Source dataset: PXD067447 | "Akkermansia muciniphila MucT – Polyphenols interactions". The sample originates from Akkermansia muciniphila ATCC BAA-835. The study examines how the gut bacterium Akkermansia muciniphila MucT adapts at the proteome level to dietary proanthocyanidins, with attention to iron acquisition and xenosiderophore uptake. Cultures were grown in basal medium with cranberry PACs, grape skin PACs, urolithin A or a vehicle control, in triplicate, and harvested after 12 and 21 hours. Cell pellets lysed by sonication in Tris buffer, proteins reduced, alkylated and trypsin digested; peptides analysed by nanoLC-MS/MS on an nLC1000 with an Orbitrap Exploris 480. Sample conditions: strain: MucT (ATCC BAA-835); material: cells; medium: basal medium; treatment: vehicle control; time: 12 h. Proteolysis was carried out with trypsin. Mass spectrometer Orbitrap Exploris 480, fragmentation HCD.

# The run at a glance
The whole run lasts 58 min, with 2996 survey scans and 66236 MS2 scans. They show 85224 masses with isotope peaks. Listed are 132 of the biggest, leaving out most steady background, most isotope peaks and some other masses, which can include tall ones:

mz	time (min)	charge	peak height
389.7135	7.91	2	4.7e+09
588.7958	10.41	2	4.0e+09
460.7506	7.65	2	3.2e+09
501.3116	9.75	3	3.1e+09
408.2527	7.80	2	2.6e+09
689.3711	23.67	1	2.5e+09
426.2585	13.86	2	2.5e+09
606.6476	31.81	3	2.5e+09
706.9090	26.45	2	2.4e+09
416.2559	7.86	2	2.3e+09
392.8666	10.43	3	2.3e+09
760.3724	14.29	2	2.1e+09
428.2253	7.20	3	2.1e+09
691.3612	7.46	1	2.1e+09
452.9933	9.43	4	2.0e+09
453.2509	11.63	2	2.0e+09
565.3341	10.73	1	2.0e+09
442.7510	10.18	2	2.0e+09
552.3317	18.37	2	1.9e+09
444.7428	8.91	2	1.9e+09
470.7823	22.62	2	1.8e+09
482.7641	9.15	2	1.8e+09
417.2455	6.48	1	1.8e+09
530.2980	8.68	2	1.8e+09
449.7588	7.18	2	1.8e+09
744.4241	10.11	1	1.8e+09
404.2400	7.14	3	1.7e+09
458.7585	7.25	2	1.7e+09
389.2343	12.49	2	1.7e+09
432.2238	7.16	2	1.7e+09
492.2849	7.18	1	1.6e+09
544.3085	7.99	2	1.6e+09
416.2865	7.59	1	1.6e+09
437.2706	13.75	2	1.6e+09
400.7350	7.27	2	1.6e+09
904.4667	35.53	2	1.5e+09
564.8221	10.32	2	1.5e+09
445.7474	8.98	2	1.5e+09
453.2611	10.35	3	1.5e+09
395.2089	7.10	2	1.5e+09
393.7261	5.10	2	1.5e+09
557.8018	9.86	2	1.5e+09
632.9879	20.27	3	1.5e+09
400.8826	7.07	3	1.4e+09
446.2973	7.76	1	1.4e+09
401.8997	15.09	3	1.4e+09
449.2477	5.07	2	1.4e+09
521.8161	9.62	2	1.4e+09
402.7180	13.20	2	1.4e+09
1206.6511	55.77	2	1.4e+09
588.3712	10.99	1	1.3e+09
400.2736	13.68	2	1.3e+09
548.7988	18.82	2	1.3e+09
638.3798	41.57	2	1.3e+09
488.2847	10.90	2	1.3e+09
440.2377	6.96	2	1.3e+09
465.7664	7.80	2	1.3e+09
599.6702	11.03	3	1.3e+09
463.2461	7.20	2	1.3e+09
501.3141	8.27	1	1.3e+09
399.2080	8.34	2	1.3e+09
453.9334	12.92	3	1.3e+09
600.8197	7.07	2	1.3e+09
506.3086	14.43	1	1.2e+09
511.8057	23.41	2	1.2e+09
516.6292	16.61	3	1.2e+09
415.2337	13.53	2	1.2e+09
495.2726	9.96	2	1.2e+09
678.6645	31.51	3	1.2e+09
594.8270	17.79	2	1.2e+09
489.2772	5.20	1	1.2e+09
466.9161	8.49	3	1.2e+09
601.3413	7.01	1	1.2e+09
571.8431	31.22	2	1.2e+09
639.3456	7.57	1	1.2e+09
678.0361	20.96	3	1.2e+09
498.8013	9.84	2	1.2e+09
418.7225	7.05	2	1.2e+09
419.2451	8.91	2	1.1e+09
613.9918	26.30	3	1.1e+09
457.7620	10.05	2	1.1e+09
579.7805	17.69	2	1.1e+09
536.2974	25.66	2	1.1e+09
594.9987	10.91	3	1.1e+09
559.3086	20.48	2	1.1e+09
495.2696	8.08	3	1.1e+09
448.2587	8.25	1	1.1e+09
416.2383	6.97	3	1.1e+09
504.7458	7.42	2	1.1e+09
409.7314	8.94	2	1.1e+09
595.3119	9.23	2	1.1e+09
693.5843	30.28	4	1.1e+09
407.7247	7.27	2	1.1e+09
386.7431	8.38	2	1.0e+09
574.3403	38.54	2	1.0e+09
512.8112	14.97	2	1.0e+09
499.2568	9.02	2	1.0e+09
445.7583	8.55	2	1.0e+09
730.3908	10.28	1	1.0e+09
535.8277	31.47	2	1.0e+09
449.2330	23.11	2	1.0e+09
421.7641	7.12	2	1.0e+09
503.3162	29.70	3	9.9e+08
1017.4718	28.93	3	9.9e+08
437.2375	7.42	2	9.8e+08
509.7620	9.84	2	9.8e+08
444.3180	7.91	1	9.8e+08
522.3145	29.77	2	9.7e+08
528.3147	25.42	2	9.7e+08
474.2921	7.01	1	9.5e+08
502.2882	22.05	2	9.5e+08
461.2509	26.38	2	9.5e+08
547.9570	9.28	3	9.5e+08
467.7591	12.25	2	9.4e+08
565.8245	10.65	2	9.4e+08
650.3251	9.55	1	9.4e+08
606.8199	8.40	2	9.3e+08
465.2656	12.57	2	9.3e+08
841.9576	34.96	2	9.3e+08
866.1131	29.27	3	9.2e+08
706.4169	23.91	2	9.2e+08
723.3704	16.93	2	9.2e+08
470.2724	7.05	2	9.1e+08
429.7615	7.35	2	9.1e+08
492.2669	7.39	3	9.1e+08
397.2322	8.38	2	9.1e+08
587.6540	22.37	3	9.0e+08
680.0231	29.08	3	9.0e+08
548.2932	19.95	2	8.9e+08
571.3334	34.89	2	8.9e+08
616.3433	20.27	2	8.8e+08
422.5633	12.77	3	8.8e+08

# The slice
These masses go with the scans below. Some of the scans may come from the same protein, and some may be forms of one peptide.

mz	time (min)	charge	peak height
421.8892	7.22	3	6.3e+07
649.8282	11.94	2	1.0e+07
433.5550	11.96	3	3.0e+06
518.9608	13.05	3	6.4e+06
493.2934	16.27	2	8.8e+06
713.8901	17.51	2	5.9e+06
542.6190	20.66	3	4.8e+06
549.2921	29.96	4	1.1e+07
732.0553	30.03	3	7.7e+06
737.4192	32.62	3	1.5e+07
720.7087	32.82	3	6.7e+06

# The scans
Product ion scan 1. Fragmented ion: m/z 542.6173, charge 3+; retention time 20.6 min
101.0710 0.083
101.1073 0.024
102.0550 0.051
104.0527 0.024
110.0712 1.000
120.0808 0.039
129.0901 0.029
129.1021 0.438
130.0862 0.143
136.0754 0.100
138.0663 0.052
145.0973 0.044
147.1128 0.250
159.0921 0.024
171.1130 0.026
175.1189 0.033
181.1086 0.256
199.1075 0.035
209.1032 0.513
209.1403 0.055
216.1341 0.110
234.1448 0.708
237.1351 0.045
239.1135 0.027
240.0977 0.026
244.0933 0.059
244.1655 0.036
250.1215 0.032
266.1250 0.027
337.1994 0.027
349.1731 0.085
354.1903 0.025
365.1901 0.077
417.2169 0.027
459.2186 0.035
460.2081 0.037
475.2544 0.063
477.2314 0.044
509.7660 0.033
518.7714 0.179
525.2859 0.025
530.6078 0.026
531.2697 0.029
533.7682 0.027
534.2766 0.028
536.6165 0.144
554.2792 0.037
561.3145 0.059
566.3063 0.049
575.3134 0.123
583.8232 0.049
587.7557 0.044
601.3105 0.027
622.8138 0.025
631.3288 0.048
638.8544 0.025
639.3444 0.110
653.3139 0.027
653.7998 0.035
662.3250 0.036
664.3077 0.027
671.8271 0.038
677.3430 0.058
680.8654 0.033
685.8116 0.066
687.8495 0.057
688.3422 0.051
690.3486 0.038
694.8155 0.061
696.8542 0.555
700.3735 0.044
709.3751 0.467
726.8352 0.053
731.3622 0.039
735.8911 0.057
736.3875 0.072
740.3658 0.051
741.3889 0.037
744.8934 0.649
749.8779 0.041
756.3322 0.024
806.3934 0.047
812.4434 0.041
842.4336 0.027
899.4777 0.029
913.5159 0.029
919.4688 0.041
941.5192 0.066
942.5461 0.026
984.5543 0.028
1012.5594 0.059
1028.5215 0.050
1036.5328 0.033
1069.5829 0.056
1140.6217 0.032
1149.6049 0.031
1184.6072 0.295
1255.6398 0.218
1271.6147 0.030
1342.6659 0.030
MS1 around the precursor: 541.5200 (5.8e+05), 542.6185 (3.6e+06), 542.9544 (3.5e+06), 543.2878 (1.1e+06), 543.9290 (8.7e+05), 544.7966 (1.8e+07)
Peak identities: y1 = 147.1128, y2 = 234.1448, y3 = 349.1731, y4 = 477.2314, y6 = 677.3430, y7 = 806.3934, y8 = 919.4688, y10²⁺ = 631.3288, y11²⁺ = 680.8654, y12²⁺ = 709.3751, y13²⁺ = 744.8934, b2 = 209.1032, b3 = 266.1250, b4 = 365.1901, b6²⁺ = 354.1903, b8²⁺ = 475.2544, b9 = 1036.5328, b9²⁺ = 518.7714, b10 = 1149.6049, b10²⁺ = 575.3134, b11²⁺ = 639.3444, b12²⁺ = 696.8542, b13²⁺ = 740.3658, y1-H2O = 129.1021, y1-NH3 = 130.0862, y2-H2O = 216.1341, y4-H2O = 459.2186, y4-NH3 = 460.2081, y10-NH3²⁺ = 622.8138, y12-H2O²⁺ = 700.3735, y13-H2O²⁺ = 735.8911, y13-NH3²⁺ = 736.3875, b6-NH3 = 690.3486, b9-H2O²⁺ = 509.7660, b10-H2O²⁺ = 566.3063, b12-H2O²⁺ = 687.8495, b12-NH3²⁺ = 688.3422, b13-H2O²⁺ = 731.3622, a2 = 181.1086, a4 = 337.1994, prec-H2O³⁺ = 536.6165, internal QD = 244.0933, imm. Q = 101.0710, imm. K = 101.1073, imm. E = 102.0550, imm. H = 110.0712, imm. W = 159.0921
Interpretation: HAGVWRIESIQDSK
Conf.: confident, 99%
Source protein: HNH Cas9-type domain-containing protein (Amuc_2010, B2UP49)

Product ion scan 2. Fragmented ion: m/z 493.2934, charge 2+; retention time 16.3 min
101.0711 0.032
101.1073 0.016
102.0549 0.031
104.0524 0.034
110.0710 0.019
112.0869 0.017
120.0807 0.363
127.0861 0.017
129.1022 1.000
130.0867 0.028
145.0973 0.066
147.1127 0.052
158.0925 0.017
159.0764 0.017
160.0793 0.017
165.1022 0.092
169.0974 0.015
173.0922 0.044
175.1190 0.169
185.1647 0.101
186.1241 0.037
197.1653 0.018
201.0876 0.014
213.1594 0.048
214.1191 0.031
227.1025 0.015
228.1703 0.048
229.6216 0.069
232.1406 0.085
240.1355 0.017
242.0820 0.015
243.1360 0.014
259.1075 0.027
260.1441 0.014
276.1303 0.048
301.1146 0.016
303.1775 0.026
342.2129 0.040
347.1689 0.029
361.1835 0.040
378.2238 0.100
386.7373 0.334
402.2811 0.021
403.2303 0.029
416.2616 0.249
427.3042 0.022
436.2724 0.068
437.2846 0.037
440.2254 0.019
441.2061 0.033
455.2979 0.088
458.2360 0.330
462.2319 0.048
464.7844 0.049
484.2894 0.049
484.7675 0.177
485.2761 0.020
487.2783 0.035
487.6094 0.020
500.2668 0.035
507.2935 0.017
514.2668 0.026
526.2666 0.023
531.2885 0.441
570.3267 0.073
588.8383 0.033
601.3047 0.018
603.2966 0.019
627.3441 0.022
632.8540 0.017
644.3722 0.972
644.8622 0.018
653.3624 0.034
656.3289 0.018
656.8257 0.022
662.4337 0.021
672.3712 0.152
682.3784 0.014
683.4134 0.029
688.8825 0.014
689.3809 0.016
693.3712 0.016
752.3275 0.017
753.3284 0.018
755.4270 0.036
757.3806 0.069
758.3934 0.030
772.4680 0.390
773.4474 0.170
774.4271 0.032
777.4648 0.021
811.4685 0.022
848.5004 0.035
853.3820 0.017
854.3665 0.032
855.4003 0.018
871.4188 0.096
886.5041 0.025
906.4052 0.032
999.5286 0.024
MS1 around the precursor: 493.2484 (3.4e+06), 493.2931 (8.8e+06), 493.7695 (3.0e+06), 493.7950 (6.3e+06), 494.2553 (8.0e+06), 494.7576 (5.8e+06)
Peak identities: y1 = 175.1190, y2 = 303.1775, y3 = 416.2616, y4 = 531.2885, y5 = 644.3722, y6 = 772.4680, y6²⁺ = 386.7373, y7²⁺ = 436.2724, y8²⁺ = 464.7844, b3 = 214.1191, b4 = 342.2129, b5 = 455.2979, b6 = 570.3267, b7 = 683.4134, b8 = 811.4685, y1-NH3 = 158.0925, y4-NH3 = 514.2668, y5-NH3 = 627.3441, y6-NH3²⁺ = 378.2238, b5-H2O = 437.2846, a3 = 186.1241, a5 = 427.3042, prec-H2O²⁺ = 484.2894, internal VK = 228.1703, imm. Q = 101.0711, imm. K = 101.1073, imm. R-NH3 = 112.0869
Interpretation: GGVKLDLQR
Conf.: confident, 99%
Source protein: HNH Cas9-type domain-containing protein (Amuc_2010, B2UP49)
Likely interfering peptide: FQAMKNGEIPEGR, charge 3, m/z 492.91; its peaks: y2 = 232.1406, b3 = 347.1689, y3 = 361.1835, y4 = 458.2360, y7 = 757.3806, y9 = 999.5286

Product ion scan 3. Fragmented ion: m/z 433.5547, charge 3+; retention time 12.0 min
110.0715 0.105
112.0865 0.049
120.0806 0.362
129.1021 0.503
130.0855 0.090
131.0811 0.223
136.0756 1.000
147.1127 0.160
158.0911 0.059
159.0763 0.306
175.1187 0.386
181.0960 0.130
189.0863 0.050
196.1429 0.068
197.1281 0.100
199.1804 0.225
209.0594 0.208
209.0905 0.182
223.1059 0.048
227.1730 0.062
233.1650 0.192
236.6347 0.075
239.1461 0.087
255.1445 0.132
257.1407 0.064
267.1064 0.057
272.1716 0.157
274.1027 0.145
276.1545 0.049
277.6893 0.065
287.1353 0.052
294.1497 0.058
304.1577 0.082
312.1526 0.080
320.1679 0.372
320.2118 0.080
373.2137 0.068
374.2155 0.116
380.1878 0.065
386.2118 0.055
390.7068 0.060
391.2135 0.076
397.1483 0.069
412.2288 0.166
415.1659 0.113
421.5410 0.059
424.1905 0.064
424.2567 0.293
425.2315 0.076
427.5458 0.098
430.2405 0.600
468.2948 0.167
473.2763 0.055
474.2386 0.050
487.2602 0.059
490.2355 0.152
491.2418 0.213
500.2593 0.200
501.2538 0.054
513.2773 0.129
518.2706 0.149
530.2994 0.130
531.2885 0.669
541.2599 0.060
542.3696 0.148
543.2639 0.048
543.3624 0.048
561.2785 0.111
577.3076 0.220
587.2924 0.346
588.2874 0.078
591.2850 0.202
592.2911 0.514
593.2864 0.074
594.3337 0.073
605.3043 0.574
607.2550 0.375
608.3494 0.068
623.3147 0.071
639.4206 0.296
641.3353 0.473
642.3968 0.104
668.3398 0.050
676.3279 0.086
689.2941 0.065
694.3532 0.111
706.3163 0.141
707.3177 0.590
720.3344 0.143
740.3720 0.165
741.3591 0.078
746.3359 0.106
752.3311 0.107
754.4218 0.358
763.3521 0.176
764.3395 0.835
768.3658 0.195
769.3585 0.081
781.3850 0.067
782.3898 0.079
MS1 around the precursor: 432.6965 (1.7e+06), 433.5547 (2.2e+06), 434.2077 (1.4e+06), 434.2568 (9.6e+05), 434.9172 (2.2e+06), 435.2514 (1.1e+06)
Peak identities: y1 = 175.1187, y2 = 272.1716, y4 = 430.2405, y5 = 531.2885, y6 = 694.3532, y7 = 781.3850, b2 = 320.1679, b4 = 518.2706, b5 = 605.3043, b6 = 768.3658, y1-NH3 = 158.0911, y2-NH3 = 255.1445, y4-H2O = 412.2288, y5-H2O = 513.2773, y5-H2O²⁺ = 257.1407, b4-H2O = 500.2593, b5-H2O = 587.2924, b5-H2O²⁺ = 294.1497, a5 = 577.3076, a6 = 740.3720, prec-H2O³⁺ = 427.5458, imm. R-NH3 = 112.0865, imm. Y = 136.0756
Interpretation: RYPTSYTGTPR
Conf.: confident, 99%
Source protein: HNH Cas9-type domain-containing protein (Amuc_2010, B2UP49)

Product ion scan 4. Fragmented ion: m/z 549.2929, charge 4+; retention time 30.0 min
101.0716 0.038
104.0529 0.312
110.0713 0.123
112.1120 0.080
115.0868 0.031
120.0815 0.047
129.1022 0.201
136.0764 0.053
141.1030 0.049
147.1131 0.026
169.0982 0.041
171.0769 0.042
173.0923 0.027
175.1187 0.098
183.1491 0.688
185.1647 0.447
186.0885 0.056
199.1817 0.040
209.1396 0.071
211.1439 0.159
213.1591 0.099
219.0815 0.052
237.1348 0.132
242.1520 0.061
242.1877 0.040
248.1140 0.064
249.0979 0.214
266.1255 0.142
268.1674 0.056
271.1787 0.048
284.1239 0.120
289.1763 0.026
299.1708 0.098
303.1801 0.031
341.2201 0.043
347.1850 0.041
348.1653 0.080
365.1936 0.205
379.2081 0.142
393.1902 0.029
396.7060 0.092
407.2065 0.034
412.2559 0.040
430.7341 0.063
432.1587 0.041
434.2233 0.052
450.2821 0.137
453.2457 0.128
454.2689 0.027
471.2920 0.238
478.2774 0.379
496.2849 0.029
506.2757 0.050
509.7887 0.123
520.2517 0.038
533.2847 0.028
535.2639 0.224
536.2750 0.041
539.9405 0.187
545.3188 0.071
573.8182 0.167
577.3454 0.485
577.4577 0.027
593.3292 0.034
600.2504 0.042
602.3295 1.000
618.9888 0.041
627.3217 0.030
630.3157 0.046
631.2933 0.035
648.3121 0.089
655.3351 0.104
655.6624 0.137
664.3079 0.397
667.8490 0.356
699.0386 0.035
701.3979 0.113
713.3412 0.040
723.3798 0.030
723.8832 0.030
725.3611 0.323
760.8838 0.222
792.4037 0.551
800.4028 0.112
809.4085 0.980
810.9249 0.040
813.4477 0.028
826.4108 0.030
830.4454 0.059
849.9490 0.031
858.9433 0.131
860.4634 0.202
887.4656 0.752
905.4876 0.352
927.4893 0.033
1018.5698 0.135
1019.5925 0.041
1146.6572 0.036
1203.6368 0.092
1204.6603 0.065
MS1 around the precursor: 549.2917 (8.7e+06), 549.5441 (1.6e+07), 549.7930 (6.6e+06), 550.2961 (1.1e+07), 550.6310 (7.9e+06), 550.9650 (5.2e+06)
Peak identities: y1 = 175.1187, y2 = 303.1801, y4 = 535.2639, y5 = 664.3079, y6 = 792.4037, y6²⁺ = 396.7060, y7 = 905.4876, y7²⁺ = 453.2457, y8 = 1018.5698, y8²⁺ = 509.7887, y10²⁺ = 573.8182, y11²⁺ = 602.3295, y12²⁺ = 667.8490, y13²⁺ = 725.3611, y14²⁺ = 760.8838, y15²⁺ = 809.4085, y15³⁺ = 539.9405, y16²⁺ = 858.9433, b2 = 213.1591, b3 = 341.2201, b4 = 478.2774, b5 = 577.3454, b5²⁺ = 289.1763, b8 = 860.4634, b8²⁺ = 430.7341, b16²⁺ = 830.4454, y11-H2O²⁺ = 593.3292, y15-H2O²⁺ = 800.4028, a2 = 185.1647, a4 = 450.2821, internal PA-CO = 141.1030, internal PA = 169.0982, internal GGA = 186.0885, internal HV-CO = 209.1396, internal HV = 237.1348, internal IQ = 242.1520, internal LK = 242.1877, internal QH = 266.1255, internal VPA = 268.1674, internal PAD = 284.1239, internal GGAL = 299.1708, internal QHV = 365.1936, internal IQH = 379.2081, imm. Q = 101.0716, imm. M = 104.0529, imm. H = 110.0713
Interpretation: VIQHVPADMGGALLKETMQR
Conf.: confident, 99%
Source protein: HNH Cas9-type domain-containing protein (Amuc_2010, B2UP49)

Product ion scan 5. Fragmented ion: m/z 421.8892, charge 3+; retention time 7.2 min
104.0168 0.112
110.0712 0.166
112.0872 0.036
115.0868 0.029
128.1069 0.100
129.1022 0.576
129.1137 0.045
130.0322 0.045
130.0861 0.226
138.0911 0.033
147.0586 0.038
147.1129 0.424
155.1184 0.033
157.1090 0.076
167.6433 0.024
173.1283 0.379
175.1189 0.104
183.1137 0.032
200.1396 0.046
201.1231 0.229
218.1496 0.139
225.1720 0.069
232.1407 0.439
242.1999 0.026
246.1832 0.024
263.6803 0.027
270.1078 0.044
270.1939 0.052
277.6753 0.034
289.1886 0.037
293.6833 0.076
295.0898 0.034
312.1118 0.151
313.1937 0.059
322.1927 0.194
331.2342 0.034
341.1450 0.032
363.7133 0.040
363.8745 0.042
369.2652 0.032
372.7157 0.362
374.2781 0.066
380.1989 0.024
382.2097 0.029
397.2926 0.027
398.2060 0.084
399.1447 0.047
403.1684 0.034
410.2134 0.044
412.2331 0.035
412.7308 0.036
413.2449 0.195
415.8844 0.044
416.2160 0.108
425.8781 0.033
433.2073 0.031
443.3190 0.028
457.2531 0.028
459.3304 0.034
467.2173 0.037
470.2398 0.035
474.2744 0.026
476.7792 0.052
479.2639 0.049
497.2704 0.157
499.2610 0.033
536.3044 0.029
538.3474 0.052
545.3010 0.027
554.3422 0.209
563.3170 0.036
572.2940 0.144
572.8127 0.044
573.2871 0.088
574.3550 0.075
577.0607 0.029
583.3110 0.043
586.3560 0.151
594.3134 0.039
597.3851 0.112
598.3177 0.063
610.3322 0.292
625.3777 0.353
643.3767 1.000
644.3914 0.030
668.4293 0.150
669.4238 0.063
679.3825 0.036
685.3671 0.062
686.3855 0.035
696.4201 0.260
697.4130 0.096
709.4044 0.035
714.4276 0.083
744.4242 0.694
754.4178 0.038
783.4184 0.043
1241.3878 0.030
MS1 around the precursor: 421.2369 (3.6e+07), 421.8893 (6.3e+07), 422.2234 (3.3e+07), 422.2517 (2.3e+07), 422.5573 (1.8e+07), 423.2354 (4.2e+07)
Peak identities: -
Interpretation: no reliable match

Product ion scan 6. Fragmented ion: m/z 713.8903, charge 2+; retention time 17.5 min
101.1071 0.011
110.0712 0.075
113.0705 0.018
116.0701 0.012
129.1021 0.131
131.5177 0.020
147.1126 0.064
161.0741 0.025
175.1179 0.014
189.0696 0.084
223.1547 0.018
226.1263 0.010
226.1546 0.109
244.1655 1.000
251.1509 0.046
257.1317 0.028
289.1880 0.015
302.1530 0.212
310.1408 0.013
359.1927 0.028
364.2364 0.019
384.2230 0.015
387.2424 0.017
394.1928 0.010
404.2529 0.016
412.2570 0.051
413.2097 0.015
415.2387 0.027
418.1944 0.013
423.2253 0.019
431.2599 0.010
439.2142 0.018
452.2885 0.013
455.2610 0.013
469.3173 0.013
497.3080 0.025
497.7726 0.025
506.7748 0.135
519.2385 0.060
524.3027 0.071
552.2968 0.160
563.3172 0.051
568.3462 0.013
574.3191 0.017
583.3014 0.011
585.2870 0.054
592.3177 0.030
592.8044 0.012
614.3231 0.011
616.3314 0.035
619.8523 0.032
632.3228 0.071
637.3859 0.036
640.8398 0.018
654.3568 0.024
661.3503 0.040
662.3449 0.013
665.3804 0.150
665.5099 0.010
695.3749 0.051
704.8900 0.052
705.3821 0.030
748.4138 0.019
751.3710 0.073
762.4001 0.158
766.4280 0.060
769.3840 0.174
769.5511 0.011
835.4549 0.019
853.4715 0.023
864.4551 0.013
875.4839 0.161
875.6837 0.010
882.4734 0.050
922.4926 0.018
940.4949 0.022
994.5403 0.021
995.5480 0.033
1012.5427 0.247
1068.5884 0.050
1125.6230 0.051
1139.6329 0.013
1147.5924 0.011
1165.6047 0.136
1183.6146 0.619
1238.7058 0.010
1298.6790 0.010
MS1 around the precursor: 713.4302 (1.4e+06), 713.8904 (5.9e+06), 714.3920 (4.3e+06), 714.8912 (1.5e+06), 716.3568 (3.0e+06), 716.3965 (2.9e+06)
Peak identities: y1 = 147.1126, y2 = 244.1655, y3 = 359.1927, y5 = 574.3191, y6 = 661.3503, y7 = 762.4001, y8 = 875.4839, y9 = 1012.5427, y9²⁺ = 506.7748, y10 = 1125.6230, y10²⁺ = 563.3172, y11 = 1238.7058, b2 = 189.0696, b3 = 302.1530, b4 = 415.2387, b5 = 552.2968, b6 = 665.3804, b7 = 766.4280, b9 = 940.4949, b10 = 1068.5884, b11 = 1183.6146, b12²⁺ = 640.8398, y1-H2O = 129.1021, y2-H2O = 226.1546, y9-H2O = 994.5403, y9-H2O²⁺ = 497.7726, b7-H2O = 748.4138, b8-H2O = 835.4549, b11-H2O = 1165.6047, b11-H2O²⁺ = 583.3014, b12-NH3²⁺ = 632.3228, a2 = 161.0741, a4 = 387.2424, a5 = 524.3027, a6 = 637.3859, prec-H2O²⁺ = 704.8900, prec-NH3²⁺ = 705.3821, internal IH-CO = 223.1547, internal IH = 251.1509, internal LIH = 364.2364, internal SSKD = 418.1944, imm. K = 101.1071, imm. H = 110.0712
Interpretation: GMLIHLTSSKDPK
Conf.: confident, 99%
Source protein: HNH Cas9-type domain-containing protein (Amuc_2010, B2UP49)

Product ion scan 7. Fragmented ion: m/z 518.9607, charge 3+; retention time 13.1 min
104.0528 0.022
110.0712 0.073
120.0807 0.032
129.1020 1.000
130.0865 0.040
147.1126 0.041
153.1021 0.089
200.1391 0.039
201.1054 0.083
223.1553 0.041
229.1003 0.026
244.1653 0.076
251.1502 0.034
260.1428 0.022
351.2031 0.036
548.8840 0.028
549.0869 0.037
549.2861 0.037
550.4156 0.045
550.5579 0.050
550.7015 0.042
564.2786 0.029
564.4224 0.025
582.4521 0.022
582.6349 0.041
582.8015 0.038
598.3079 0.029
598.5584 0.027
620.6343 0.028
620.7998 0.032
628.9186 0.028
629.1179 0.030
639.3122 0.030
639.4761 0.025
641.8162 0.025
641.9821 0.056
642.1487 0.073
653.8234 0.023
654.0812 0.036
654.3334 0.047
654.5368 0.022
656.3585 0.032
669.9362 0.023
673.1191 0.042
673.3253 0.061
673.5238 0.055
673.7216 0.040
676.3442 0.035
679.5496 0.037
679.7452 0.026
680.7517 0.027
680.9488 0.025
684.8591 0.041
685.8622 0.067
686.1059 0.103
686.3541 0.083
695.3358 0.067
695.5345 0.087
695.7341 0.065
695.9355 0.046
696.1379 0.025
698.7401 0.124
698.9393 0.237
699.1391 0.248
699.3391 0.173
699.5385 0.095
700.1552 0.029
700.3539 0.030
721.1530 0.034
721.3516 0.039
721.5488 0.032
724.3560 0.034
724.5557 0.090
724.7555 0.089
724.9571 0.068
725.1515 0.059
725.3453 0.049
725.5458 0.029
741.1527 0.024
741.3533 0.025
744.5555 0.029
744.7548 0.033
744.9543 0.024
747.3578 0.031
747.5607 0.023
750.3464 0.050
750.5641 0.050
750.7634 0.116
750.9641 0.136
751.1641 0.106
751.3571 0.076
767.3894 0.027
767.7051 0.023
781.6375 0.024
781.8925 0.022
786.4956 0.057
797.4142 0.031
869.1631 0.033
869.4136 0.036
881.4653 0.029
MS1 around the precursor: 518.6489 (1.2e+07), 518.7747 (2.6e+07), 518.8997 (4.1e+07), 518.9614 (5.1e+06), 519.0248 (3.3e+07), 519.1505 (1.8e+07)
Peak identities: y1 = 147.1126, y2 = 244.1653, b12²⁺ = 656.3585, y1-H2O = 129.1020, y1-NH3 = 130.0865, imm. M = 104.0528, imm. H = 110.0712
Interpretation: KGMLIHLTSSKDPK
Conf.: possible, 60%
Competing matches: anything else - possible, 40%
Source protein: HNH Cas9-type domain-containing protein (Amuc_2010, B2UP49), if the peptide is right

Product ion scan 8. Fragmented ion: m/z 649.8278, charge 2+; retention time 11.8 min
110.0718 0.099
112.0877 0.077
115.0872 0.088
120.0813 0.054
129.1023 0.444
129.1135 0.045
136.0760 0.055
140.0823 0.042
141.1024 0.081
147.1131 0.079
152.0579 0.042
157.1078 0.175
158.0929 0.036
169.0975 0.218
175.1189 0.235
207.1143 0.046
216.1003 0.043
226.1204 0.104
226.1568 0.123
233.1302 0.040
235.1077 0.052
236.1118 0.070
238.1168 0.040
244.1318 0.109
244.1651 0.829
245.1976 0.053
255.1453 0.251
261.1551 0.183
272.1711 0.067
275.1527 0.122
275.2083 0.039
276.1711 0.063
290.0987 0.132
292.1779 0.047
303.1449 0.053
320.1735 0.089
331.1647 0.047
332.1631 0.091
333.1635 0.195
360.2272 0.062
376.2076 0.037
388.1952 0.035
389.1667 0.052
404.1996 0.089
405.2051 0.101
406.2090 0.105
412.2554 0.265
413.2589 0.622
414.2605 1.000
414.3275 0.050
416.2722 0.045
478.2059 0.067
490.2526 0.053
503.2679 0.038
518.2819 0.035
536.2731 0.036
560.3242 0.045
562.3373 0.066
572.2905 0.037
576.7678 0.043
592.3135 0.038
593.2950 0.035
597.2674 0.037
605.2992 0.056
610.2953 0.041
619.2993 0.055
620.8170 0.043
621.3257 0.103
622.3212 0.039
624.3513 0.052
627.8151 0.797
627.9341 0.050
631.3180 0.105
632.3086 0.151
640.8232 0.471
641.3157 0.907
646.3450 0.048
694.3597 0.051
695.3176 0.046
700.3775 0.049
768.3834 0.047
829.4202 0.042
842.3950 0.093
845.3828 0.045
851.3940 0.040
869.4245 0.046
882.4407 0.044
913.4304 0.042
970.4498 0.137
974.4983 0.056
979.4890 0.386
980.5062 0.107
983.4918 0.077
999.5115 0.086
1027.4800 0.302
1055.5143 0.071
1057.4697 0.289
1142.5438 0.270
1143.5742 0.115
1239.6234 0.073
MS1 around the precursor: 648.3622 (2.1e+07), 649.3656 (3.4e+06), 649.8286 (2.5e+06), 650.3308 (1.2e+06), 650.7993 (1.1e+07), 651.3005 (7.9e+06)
Same neutral mass as scan 3, at another charge and at about the same time. Shared peaks include that scan's b2, b4, b5, b6, y1, y2 and y6.
Peak identities: y1 = 175.1189, y2 = 272.1711, y6 = 694.3597, y8 = 882.4407, y9 = 979.4890, y9²⁺ = 490.2526, y10 = 1142.5438, b2 = 320.1735, b4 = 518.2819, b5 = 605.2992, b6 = 768.3834, b7 = 869.4245, b9 = 1027.4800, y1-H2O = 157.1078, y1-NH3 = 158.0929, y2-NH3 = 255.1453, b2-NH3 = 303.1449, b7-H2O = 851.3940, a1 = 129.1135, a2 = 292.1779, prec-H2O²⁺ = 640.8232, prec-NH3²⁺ = 641.3157, imm. R-NH3 = 112.0877, imm. Y = 136.0760
Interpretation: RYPTSYTGTPR
Conf.: confident, 99%
Source protein: HNH Cas9-type domain-containing protein (Amuc_2010, B2UP49)

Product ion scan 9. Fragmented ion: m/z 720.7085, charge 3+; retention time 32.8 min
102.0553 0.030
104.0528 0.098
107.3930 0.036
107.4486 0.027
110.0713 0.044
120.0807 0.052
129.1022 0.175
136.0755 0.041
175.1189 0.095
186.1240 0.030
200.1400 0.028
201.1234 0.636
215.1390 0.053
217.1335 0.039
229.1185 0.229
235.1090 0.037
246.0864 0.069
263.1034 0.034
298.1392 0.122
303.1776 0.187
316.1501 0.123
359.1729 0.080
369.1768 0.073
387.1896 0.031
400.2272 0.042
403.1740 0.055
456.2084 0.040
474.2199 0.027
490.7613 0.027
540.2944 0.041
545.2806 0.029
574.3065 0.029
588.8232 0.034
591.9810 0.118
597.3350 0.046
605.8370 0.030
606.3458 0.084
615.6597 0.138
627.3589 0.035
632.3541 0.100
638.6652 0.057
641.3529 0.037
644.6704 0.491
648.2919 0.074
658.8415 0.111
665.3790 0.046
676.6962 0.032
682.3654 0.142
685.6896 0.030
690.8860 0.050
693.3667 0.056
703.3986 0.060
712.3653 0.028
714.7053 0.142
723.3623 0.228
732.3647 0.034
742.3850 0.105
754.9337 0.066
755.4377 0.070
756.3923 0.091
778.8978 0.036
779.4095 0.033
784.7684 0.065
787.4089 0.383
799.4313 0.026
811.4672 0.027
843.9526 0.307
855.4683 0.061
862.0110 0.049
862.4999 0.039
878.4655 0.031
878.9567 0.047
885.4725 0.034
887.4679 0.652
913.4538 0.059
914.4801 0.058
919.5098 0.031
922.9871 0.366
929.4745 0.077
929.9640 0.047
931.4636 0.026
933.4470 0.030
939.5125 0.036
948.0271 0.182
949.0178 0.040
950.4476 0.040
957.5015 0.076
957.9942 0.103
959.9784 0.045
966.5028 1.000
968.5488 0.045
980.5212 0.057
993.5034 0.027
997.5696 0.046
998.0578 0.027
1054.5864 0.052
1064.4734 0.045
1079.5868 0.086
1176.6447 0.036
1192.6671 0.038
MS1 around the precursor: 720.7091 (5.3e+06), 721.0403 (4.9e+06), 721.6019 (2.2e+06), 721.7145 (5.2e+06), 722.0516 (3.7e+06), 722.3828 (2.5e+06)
Peak identities: y1 = 175.1189, y2 = 303.1776, y7 = 933.4470, y8²⁺ = 545.2806, y10²⁺ = 658.8415, y11²⁺ = 723.3623, y12²⁺ = 787.4089, y13²⁺ = 843.9526, y14²⁺ = 887.4679, y15²⁺ = 922.9871, y15³⁺ = 615.6597, y16²⁺ = 966.5028, y16³⁺ = 644.6704, y17³⁺ = 682.3654, b2 = 229.1185, b3 = 316.1501, b4 = 387.1896, b5 = 474.2199, b14²⁺ = 799.4313, b16²⁺ = 929.4745, b17²⁺ = 993.5034, y12-NH3²⁺ = 778.8978, y14-H2O²⁺ = 878.4655, y14-NH3²⁺ = 878.9567, y15-NH3²⁺ = 914.4801, y16-H2O²⁺ = 957.5015, y16-NH3²⁺ = 957.9942, b3-H2O = 298.1392, b4-H2O = 369.1768, b5-H2O = 456.2084, a2 = 201.1234, prec-H2O³⁺ = 714.7053, imm. E = 102.0553, imm. M = 104.0528
Interpretation: DLSASLKENIREQLMEQR
Conf.: confident, 99%
Source protein: HNH Cas9-type domain-containing protein (Amuc_2010, B2UP49)

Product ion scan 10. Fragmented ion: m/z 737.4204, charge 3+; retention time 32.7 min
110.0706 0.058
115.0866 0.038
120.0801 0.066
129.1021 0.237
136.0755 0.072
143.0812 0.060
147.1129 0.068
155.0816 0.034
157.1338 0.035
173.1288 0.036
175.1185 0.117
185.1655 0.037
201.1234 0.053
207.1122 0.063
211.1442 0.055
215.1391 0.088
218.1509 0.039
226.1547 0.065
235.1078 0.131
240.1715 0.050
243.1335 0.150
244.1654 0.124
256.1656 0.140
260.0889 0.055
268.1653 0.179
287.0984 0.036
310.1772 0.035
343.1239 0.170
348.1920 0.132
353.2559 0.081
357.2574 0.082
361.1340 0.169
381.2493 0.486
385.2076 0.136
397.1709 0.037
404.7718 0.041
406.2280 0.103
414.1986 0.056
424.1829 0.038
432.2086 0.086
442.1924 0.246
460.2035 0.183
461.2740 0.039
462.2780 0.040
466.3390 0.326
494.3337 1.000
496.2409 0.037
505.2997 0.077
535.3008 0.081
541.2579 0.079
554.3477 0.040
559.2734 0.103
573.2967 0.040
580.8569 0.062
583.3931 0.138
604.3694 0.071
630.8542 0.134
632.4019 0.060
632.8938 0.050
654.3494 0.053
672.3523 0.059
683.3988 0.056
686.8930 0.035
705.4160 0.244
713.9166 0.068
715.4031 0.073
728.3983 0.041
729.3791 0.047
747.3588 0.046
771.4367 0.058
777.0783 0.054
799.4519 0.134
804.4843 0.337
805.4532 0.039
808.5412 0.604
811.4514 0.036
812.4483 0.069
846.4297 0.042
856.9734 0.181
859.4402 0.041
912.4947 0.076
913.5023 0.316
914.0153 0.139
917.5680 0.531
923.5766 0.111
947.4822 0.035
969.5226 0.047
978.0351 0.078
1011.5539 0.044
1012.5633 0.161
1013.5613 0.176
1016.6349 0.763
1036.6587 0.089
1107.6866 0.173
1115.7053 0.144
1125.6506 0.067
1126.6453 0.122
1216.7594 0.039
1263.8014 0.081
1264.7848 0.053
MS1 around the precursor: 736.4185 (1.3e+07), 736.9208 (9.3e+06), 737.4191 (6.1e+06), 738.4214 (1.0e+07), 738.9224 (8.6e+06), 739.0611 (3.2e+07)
Peak identities: y1 = 175.1185, y5 = 583.3931, y7 = 808.5412, y7²⁺ = 404.7718, y8 = 923.5766, y9 = 1036.6587, y10 = 1107.6866, y10²⁺ = 554.3477, y12 = 1263.8014, y12²⁺ = 632.4019, y13²⁺ = 713.9166, y15²⁺ = 799.4519, y16²⁺ = 856.9734, y17²⁺ = 913.5023, y18²⁺ = 978.0351, b2 = 143.0812, b3 = 256.1656, b4 = 385.2076, b18²⁺ = 912.4947, y13-NH3²⁺ = 705.4160, y18-NH3²⁺ = 969.5226, a2 = 115.0866, internal DGN = 287.0984, imm. Y = 136.0755
Interpretation: AAIEIDGNYGVALDPKPVVIR
Conf.: probable, 90%
Source protein: HNH Cas9-type domain-containing protein (Amuc_2010, B2UP49)

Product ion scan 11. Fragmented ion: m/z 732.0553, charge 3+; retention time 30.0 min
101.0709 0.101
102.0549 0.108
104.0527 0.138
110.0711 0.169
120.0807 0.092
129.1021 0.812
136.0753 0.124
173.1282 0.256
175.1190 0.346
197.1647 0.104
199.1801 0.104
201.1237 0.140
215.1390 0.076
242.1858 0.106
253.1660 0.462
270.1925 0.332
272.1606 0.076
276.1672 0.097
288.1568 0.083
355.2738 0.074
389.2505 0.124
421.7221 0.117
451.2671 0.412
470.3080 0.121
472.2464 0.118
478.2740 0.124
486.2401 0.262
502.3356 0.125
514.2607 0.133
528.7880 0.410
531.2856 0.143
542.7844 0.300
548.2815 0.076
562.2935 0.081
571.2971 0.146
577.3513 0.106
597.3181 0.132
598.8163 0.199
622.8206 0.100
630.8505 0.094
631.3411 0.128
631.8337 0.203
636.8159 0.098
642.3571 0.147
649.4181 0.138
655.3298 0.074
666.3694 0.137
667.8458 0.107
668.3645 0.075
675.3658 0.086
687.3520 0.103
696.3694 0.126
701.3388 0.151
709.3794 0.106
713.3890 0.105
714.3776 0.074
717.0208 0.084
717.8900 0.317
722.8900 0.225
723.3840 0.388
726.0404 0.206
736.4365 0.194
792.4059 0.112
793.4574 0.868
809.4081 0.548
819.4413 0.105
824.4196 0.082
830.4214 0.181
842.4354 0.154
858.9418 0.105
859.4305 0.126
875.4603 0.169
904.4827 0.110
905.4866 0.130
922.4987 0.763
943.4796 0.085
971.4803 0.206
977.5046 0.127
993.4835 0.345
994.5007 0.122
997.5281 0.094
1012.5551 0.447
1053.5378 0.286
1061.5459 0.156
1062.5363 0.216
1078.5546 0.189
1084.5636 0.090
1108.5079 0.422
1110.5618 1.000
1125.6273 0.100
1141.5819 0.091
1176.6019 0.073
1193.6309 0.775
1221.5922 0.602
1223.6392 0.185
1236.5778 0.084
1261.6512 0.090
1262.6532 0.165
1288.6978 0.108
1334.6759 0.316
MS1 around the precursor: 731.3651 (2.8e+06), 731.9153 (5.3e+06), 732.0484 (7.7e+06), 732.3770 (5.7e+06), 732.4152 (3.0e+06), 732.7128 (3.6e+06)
Same neutral mass as scan 4, in a different charge state and at about the same time. Recurring here: scan 4's b4, b5, y1, y6, y7, y12²⁺, y15²⁺ and y16²⁺.
Peak identities: y1 = 175.1190, y6 = 792.4059, y7 = 905.4866, y12 = 1334.6759, y12²⁺ = 667.8458, y15²⁺ = 809.4081, y16²⁺ = 858.9418, b4 = 478.2740, b5 = 577.3513, b12 = 1176.6019, b8-H2O = 842.4354, b8-H2O²⁺ = 421.7221, b13-NH3²⁺ = 636.8159, prec-H2O³⁺ = 726.0404, imm. Q = 101.0709, imm. E = 102.0549, imm. M = 104.0527, imm. H = 110.0711
Interpretation: VIQHVPADMGGALLKETMQR
Conf.: probable, 90%
Source protein: HNH Cas9-type domain-containing protein (Amuc_2010, B2UP49)

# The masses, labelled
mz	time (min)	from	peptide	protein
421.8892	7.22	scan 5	unlabelled	-
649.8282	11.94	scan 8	RYPTSYTGTPR	HNH Cas9-type domain-containing protein (B2UP49)
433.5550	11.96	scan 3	RYPTSYTGTPR	HNH Cas9-type domain-containing protein (B2UP49)
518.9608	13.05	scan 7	KGMLIHLTSSKDPK (uncertain)	HNH Cas9-type domain-containing protein (B2UP49), if the peptide is right
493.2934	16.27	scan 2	GGVKLDLQR	HNH Cas9-type domain-containing protein (B2UP49)
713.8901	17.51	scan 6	GMLIHLTSSKDPK	HNH Cas9-type domain-containing protein (B2UP49)
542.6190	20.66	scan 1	HAGVWRIESIQDSK	HNH Cas9-type domain-containing protein (B2UP49)
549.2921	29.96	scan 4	VIQHVPADMGGALLKETMQR	HNH Cas9-type domain-containing protein (B2UP49)
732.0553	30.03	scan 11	VIQHVPADMGGALLKETMQR	HNH Cas9-type domain-containing protein (B2UP49)
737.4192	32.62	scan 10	AAIEIDGNYGVALDPKPVVIR	HNH Cas9-type domain-containing protein (B2UP49)
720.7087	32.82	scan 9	DLSASLKENIREQLMEQR	HNH Cas9-type domain-containing protein (B2UP49)

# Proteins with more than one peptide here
- Scans 1, 2, 3, 4, 6, 8, 9, 10 and 11: 7 peptides of HNH Cas9-type domain-containing protein (Amuc_2010, B2UP49). These scans cover residues 893-930, 979-999, 1025-1060 and 1091-1101 of its 1101 residues. Scan 7 may belong here too.